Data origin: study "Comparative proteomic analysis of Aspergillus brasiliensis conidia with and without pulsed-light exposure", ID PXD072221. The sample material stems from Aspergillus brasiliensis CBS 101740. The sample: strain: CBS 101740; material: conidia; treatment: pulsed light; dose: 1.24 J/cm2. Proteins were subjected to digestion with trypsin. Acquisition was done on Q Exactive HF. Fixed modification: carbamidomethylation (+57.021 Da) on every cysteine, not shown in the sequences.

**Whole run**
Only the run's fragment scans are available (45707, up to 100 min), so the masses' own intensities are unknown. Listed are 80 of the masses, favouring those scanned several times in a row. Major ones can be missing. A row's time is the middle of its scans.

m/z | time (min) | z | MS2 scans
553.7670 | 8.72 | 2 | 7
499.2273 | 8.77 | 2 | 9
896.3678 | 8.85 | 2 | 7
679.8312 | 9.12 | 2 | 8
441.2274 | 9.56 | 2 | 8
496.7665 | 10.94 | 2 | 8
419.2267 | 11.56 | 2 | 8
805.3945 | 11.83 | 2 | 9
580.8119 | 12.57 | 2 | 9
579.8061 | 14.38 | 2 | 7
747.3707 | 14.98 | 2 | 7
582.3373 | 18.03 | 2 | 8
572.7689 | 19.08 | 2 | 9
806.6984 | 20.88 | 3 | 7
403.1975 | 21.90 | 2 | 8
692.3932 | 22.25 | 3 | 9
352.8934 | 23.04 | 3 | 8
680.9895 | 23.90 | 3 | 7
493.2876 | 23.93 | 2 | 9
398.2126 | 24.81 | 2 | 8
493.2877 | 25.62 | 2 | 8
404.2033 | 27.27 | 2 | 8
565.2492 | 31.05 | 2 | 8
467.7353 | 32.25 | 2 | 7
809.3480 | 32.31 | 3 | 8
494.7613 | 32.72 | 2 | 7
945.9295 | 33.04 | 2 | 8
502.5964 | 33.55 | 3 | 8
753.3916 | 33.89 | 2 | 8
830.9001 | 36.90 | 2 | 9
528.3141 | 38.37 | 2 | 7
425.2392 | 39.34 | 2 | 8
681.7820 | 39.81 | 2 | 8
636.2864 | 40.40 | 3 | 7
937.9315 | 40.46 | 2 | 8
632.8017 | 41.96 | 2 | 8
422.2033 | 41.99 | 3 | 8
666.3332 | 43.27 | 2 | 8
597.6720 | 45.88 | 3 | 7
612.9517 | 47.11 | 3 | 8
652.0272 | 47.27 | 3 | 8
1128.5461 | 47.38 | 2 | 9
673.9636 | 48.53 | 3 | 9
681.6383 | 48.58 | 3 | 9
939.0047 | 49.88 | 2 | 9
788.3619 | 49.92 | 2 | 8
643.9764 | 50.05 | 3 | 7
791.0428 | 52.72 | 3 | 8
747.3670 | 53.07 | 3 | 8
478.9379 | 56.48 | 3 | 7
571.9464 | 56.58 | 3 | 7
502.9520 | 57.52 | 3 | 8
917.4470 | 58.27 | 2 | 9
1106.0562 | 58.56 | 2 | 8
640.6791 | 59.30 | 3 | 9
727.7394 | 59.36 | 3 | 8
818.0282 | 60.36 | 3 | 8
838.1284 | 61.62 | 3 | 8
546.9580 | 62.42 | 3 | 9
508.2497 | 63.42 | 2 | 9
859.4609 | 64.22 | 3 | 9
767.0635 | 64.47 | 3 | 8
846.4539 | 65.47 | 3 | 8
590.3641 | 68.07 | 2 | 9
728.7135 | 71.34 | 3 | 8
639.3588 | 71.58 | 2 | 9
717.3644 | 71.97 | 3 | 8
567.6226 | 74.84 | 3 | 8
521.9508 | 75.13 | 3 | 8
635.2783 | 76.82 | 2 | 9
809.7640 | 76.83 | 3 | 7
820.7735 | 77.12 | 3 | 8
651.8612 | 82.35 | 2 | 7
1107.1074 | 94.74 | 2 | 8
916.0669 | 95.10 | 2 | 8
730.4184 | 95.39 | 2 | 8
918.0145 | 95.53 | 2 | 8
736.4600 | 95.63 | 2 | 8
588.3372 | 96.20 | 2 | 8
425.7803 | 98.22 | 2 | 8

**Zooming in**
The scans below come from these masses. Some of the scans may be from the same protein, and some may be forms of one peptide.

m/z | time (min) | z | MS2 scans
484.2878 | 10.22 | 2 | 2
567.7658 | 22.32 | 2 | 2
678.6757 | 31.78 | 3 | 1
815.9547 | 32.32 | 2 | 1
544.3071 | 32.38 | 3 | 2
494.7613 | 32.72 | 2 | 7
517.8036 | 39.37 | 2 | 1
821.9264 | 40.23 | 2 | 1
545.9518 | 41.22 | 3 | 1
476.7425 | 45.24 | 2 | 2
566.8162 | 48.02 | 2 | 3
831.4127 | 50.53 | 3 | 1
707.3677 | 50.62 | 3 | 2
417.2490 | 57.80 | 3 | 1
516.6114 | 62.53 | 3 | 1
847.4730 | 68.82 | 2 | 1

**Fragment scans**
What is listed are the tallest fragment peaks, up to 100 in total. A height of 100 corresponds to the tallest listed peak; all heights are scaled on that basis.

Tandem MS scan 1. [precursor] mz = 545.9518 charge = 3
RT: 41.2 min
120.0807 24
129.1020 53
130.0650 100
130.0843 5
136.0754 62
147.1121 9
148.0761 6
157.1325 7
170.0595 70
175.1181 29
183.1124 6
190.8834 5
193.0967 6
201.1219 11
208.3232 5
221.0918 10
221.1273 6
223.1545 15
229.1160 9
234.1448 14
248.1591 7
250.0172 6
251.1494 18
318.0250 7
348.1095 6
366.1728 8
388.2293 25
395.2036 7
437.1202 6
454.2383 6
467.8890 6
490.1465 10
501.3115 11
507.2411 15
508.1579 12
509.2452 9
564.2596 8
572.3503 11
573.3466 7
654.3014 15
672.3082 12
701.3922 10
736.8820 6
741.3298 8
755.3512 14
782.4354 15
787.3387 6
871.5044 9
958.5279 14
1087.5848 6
Top candidate: YGEAEKSGLEAIAAAR
Confidence: secure, 99%
Protein: Eukaryotic translation initiation factor 3 subunit F (ASPBRDRAFT_29199, A0A1L9URA3)
Fragment assignments: 136.0754: Y immonium, 175.1181: y_1+, 193.0967: a_2+, 221.0918: b_2+, 388.2293: y_4+, 501.3115: y_5+, 572.3503: y_6+, 701.3922: y_7+, 736.8820: y_15++, 871.5044: y_9+, 958.5279: y_10+

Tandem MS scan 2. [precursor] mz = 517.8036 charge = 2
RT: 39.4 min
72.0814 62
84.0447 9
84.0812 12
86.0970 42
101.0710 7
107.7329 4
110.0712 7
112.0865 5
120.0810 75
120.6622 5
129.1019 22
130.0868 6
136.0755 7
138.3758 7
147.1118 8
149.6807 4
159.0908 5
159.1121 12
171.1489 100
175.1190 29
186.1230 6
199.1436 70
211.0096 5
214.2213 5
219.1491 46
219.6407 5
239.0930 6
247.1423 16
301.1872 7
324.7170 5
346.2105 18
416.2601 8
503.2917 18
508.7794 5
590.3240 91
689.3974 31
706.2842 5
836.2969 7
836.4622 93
Top candidate: VVFVSSGAIR
Confidence: secure, 99%
Protein: Uncharacterized protein (ASPBRDRAFT_32780, A0A1L9UBI7)
Fragment assignments: 72.0814: V immonium, 86.0970: L/I immonium, 112.0865: R-NH3 immonium, 120.0810: F immonium, 171.1489: a_2+, 175.1190: y_1+, 199.1436: b_2+, 219.1491: internal VF-CO, 247.1423: internal VF, 346.2105: b_3+, 416.2601: y_4+, 503.2917: y_5+, 590.3240: y_6+, 689.3974: y_7+, 836.4622: y_8+

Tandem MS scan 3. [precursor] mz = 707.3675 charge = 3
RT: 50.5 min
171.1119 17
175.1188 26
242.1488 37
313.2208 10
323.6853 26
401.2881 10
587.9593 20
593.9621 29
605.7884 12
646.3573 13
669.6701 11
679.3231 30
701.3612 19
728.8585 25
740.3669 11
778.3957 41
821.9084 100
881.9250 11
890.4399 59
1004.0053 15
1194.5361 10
Top candidate: IGAVHSVVFAGFSSDSLRDR
Confidence: secure, 99%
Protein: Acetyl-coenzyme A synthetase (ASPBRDRAFT_43884, A0A1L9UH34)
Fragment assignments: 171.1119: b_2+, 175.1188: y_1+, 242.1488: b_3+, 323.6853: y_5++, 605.7884: y_11++, 646.3573: y_5+, 669.6701: y_19+++, 679.3231: y_12++, 701.3612: p-H2O+++, 728.8585: y_13++, 778.3957: y_14++, 821.9084: y_15++, 881.9250: y_16-NH3++, 890.4399: y_16++, 1004.0053: y_19++

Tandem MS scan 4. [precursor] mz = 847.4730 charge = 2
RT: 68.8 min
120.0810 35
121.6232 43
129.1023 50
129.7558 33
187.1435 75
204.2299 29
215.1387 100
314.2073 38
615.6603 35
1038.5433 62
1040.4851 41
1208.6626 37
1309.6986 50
Top candidate: TIVATGISSGLGFETIK
Confidence: probable, 90%
Protein: Uncharacterized protein (ASPBRDRAFT_32780, A0A1L9UBI7)
Fragment assignments: 120.0810: F immonium, 129.1023: y_1-H2O+, 187.1435: a_2+, 215.1387: b_2+, 314.2073: b_3+, 1038.5433: y_10+, 1309.6986: y_13+

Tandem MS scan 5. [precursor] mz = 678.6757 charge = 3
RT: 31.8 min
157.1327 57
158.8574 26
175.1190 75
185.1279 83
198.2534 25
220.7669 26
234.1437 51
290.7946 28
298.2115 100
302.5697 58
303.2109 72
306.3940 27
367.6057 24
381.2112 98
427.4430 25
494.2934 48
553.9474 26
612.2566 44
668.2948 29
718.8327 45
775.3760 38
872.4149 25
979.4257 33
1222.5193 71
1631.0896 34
Top candidate: LATAQLTLGGESGSGESGDKR
Confidence: probable, 90%
Protein: Eukaryotic translation initiation factor 3 subunit F (ASPBRDRAFT_29199, A0A1L9URA3)
Fragment assignments: 157.1327: a_2+, 175.1190: y_1+, 185.1279: b_2+, 303.2109: y_2+, 718.8327: y_15++, 775.3760: y_16++, 979.4257: y_10+, 1222.5193: y_13+

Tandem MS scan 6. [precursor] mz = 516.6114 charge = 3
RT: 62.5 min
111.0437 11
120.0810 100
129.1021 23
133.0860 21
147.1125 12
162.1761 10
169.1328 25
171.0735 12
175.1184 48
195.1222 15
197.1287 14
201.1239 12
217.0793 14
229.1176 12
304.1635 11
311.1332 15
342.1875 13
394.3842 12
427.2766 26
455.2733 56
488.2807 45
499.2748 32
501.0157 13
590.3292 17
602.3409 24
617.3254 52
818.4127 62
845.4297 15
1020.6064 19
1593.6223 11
Top candidate: RANIFTDIEALER
Confidence: secure, 99%
Protein: Eukaryotic translation initiation factor 3 subunit F (ASPBRDRAFT_29199, A0A1L9URA3)
Fragment assignments: 120.0810: F immonium, 175.1184: y_1+, 201.1239: internal DI-CO, 217.0793: internal TD, 229.1176: internal DI, 304.1635: y_2+, 342.1875: b_3+, 427.2766: a_4+, 455.2733: b_4+, 488.2807: y_4+, 602.3409: b_5+, 617.3254: y_5+, 818.4127: b_7+, 845.4297: y_7+

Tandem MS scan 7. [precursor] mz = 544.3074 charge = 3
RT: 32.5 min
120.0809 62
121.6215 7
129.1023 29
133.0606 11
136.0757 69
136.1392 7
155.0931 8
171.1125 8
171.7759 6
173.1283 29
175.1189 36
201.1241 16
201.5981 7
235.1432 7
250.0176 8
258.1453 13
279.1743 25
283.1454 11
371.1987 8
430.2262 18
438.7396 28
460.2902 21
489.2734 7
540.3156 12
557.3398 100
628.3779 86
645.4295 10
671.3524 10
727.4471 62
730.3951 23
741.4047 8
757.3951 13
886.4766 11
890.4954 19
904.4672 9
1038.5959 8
Top candidate: HKVTQFYVAPTALR
Confidence: probable, 90%
Protein: Acetyl-coenzyme A synthetase (ASPBRDRAFT_43884, A0A1L9UH34)
Fragment assignments: 120.0809: F immonium, 136.0757: Y immonium, 171.1125: internal VA, 173.1283: internal VT-CO, 175.1189: y_1+, 201.1241: internal VT, 279.1743: y_5++, 460.2902: y_4+, 540.3156: y_5-NH3+, 557.3398: y_5+, 628.3779: y_6+, 727.4471: y_7+, 741.4047: b_6+, 904.4672: b_7+

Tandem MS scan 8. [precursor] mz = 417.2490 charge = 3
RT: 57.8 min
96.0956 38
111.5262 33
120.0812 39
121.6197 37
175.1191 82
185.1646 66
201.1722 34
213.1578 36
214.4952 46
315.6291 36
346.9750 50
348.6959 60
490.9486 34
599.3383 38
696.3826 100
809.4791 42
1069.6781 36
Top candidate: no confident match

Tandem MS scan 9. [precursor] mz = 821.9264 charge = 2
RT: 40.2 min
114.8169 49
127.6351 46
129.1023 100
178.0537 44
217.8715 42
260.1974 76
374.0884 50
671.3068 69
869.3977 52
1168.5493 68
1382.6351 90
Top candidate: GVRDQDPATLDVDLK picked at isotope +1
Confidence: uncertain, 60%
Protein: Uncharacterized protein (ASPBRDRAFT_32780, A0A1L9UBI7), if the peptide is right
Fragment assignments: 129.1023: a_2+, 260.1974: y_2+, 671.3068: b_6+, 1168.5493: b_11+, 1382.6351: b_13+

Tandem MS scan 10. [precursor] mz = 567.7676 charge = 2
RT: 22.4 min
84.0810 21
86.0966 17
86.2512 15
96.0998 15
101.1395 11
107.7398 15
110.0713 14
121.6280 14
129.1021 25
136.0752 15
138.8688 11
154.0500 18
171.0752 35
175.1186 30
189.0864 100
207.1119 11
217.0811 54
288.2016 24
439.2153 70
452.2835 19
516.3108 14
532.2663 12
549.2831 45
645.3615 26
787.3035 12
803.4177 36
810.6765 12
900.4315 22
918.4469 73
Top candidate: SEDGTEVEIR
Confidence: secure, 99%
Protein: Eukaryotic translation initiation factor 3 subunit F (ASPBRDRAFT_29199, A0A1L9URA3)
Fragment assignments: 86.0966: L/I immonium, 175.1186: y_1+, 189.0864: a_2+, 217.0811: b_2+, 288.2016: y_2+, 516.3108: y_4+, 803.4177: y_7+, 900.4315: y_8-H2O+, 918.4469: y_8+

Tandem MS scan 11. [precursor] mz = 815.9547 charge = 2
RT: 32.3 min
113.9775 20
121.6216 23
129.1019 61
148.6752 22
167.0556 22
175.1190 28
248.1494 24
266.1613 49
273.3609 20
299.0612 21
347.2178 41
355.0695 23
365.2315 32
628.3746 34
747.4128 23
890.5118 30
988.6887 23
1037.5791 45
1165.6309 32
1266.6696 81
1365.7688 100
Top candidate: HKVTQFYVAPTALR
Confidence: secure, 99%
Protein: Acetyl-coenzyme A synthetase (ASPBRDRAFT_43884, A0A1L9UH34)
Fragment assignments: 175.1190: y_1+, 248.1494: b_2-H2O+, 266.1613: b_2+, 347.2178: b_3-H2O+, 365.2315: b_3+, 628.3746: y_6+, 747.4128: y_13++, 890.5118: y_8+, 1037.5791: y_9+, 1165.6309: y_10+, 1266.6696: y_11+, 1365.7688: y_12+

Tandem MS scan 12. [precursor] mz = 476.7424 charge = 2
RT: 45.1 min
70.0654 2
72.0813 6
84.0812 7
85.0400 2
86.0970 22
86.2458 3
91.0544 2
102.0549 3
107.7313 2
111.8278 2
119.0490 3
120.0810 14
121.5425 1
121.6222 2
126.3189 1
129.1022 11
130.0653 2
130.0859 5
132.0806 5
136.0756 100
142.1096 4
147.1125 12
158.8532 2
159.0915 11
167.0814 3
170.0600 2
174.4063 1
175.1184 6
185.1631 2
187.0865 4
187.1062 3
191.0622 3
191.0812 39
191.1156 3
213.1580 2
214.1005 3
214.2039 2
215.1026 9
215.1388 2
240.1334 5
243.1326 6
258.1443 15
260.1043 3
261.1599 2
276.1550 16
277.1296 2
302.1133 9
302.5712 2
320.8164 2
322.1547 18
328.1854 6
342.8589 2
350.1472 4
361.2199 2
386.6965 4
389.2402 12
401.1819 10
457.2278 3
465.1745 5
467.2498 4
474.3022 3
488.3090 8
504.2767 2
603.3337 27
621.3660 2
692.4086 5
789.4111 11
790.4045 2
Top candidate: YWDVIEK
Confidence: secure, 99%
Protein: Acetyl-coenzyme A synthetase (ASPBRDRAFT_43884, A0A1L9UH34)
Fragment assignments: 72.0813: V immonium, 84.0812: K-NH3 immonium, 86.0970: L/I immonium, 102.0549: E immonium, 129.1022: y_1-H2O+, 130.0859: y_1-NH3+, 136.0756: Y immonium, 147.1125: y_1+, 159.0915: W immonium, 185.1631: internal VI-CO, 187.1062: internal DV-CO, 213.1580: internal VI, 215.1026: internal DV, 215.1388: internal IE-CO, 243.1326: internal IE, 258.1443: y_2-H2O+, 276.1550: y_2+, 302.1133: internal WD, 322.1547: a_2+, 328.1854: internal DVI, 350.1472: b_2+, 386.6965: y_6-NH3++, 389.2402: y_3+, 401.1819: internal WDV, 457.2278: internal DVIE, 465.1745: b_3+, 488.3090: y_4+, 603.3337: y_5+, 789.4111: y_6+

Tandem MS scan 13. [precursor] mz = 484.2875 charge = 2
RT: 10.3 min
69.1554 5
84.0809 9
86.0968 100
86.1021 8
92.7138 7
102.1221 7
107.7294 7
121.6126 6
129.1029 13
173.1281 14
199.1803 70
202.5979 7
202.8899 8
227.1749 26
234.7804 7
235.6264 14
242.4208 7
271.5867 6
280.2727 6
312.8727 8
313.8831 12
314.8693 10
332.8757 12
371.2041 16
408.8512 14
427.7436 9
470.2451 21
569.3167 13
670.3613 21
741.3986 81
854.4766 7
Top candidate: IIATVHASR
Confidence: secure, 99%
Protein: Acetyl-coenzyme A synthetase (ASPBRDRAFT_43884, A0A1L9UH34)
Fragment assignments: 86.0968: L/I immonium, 199.1803: a_2+, 227.1749: b_2+, 235.6264: y_4++, 371.2041: y_7++, 427.7436: y_8++, 470.2451: y_4+, 569.3167: y_5+, 670.3613: y_6+, 741.3986: y_7+, 854.4766: y_8+

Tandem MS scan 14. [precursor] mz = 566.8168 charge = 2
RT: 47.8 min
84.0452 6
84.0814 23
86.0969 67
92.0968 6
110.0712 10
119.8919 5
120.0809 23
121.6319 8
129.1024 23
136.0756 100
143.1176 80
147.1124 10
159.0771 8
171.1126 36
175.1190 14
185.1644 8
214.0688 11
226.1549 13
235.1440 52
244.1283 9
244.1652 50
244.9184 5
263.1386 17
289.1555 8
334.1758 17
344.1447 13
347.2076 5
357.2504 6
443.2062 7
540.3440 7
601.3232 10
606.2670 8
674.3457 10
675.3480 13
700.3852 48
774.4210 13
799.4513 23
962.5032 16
Top candidate: AVYVVEDLPK
Confidence: secure, 99%
Protein: Acetyl-coenzyme A synthetase (ASPBRDRAFT_43884, A0A1L9UH34)
Fragment assignments: 84.0452: E-H2O immonium, 84.0814: K-NH3 immonium, 86.0969: L/I immonium, 129.1024: y_1-H2O+, 136.0756: Y immonium, 143.1176: a_2+, 147.1124: y_1+, 171.1126: b_2+, 226.1549: y_2-H2O+, 235.1440: internal VY-CO, 244.1652: y_2+, 263.1386: internal VY, 334.1758: b_3+, 344.1447: internal VED, 357.2504: y_3+, 601.3232: y_5+, 700.3852: y_6+, 799.4513: y_7+

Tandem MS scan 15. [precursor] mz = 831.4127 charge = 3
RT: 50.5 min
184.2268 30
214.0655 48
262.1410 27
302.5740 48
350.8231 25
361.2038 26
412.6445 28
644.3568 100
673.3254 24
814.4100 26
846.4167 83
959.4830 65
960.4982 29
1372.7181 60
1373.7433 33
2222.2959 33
Top candidate: KILSGEEDSLGDTSTLSDPSVVDK
Confidence: probable, 90%
Protein: Acetyl-coenzyme A synthetase (ASPBRDRAFT_43884, A0A1L9UH34)
Fragment assignments: 262.1410: y_2+, 361.2038: y_3+, 644.3568: y_6+, 673.3254: b_13++, 846.4167: y_8+, 959.4830: b_9+

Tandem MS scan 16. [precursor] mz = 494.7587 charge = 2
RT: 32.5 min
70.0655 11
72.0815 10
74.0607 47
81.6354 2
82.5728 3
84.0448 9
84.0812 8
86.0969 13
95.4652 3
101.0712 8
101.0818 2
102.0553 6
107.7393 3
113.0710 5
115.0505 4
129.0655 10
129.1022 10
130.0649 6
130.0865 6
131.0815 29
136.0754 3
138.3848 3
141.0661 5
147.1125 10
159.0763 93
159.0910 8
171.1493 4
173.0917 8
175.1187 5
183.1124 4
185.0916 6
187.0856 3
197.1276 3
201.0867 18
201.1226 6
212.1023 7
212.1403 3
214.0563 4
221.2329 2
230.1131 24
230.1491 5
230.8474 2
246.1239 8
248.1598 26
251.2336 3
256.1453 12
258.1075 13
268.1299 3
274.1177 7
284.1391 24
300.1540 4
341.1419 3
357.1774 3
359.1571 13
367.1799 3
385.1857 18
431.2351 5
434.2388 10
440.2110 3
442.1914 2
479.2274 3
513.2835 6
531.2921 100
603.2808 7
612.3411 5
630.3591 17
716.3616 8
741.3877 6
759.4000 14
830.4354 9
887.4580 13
Top candidate: TGAEVPWTK
Confidence: secure, 99%
Protein: Acetyl-coenzyme A synthetase (ASPBRDRAFT_43884, A0A1L9UH34)
Fragment assignments: 70.0655: P immonium, 72.0815: V immonium, 74.0607: a_1+, 84.0448: E-H2O immonium, 84.0812: K-NH3 immonium, 101.0712: internal GA-CO, 102.0553: E immonium, 129.0655: internal GA, 129.1022: y_1-H2O+, 130.0865: y_1-NH3+, 131.0815: a_2+, 141.0661: b_2-H2O+, 147.1125: y_1+, 159.0763: b_2+, 159.0910: W immonium, 173.0917: internal AE-CO, 197.1276: internal VP, 201.0867: internal AE, 212.1023: b_3-H2O+, 230.1131: b_3+, 230.1491: y_2-H2O+, 248.1598: y_2+, 256.1453: internal PW-CO, 258.1075: internal GAE, 284.1391: internal PW, 300.1540: internal AEV, 341.1419: b_4-H2O+, 357.1774: internal GAEV, 359.1571: b_4+, 385.1857: internal PWT, 434.2388: y_3+, 440.2110: b_5-H2O+, 513.2835: y_4-H2O+, 531.2921: y_4+, 630.3591: y_5+, 741.3877: y_6-H2O+, 759.4000: y_6+, 830.4354: y_7+, 887.4580: y_8+

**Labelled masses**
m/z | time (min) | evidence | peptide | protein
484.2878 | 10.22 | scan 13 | IIATVHASR | Acetyl-coenzyme A synthetase (A0A1L9UH34)
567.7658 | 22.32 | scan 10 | SEDGTEVEIR | Eukaryotic translation initiation factor 3 subunit F (A0A1L9URA3)
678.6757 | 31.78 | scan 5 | LATAQLTLGGESGSGESGDKR | Eukaryotic translation initiation factor 3 subunit F (A0A1L9URA3)
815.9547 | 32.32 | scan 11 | HKVTQFYVAPTALR | Acetyl-coenzyme A synthetase (A0A1L9UH34)
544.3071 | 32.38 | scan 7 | HKVTQFYVAPTALR | Acetyl-coenzyme A synthetase (A0A1L9UH34)
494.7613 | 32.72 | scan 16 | TGAEVPWTK | Acetyl-coenzyme A synthetase (A0A1L9UH34)
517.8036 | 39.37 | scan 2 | VVFVSSGAIR | Uncharacterized protein (A0A1L9UBI7)
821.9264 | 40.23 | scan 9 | GVRDQDPATLDVDLK picked at isotope +1 (uncertain) | Uncharacterized protein (A0A1L9UBI7), if the peptide is right
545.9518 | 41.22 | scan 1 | YGEAEKSGLEAIAAAR | Eukaryotic translation initiation factor 3 subunit F (A0A1L9URA3)
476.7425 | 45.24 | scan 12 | YWDVIEK | Acetyl-coenzyme A synthetase (A0A1L9UH34)
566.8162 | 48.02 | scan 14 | AVYVVEDLPK | Acetyl-coenzyme A synthetase (A0A1L9UH34)
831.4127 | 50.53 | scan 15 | KILSGEEDSLGDTSTLSDPSVVDK | Acetyl-coenzyme A synthetase (A0A1L9UH34)
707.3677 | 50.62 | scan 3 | IGAVHSVVFAGFSSDSLRDR | Acetyl-coenzyme A synthetase (A0A1L9UH34)
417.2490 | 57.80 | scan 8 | no label | -
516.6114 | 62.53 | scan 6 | RANIFTDIEALER | Eukaryotic translation initiation factor 3 subunit F (A0A1L9URA3)
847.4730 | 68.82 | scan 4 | TIVATGISSGLGFETIK | Uncharacterized protein (A0A1L9UBI7)

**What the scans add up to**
- Scans 1, 5, 6 and 10: 4 peptides of Eukaryotic translation initiation factor 3 subunit F (ASPBRDRAFT_29199, A0A1L9URA3). These scans cover residues 63-72, 187-202, 208-220 and 300-320 of its 346 residues.
- Scans 2 and 4: 2 peptides of Uncharacterized protein (ASPBRDRAFT_32780, A0A1L9UBI7). These scans cover residues 4-20 and 138-147 of its 288 residues. Scan 9 may belong here too.
- Scans 3, 7, 11, 12, 13, 14, 15 and 16: 7 peptides of Acetyl-coenzyme A synthetase (ASPBRDRAFT_43884, A0A1L9UH34). These scans cover residues 175-194, 241-249, 360-380, 614-623 and 636-668 of its 670 residues.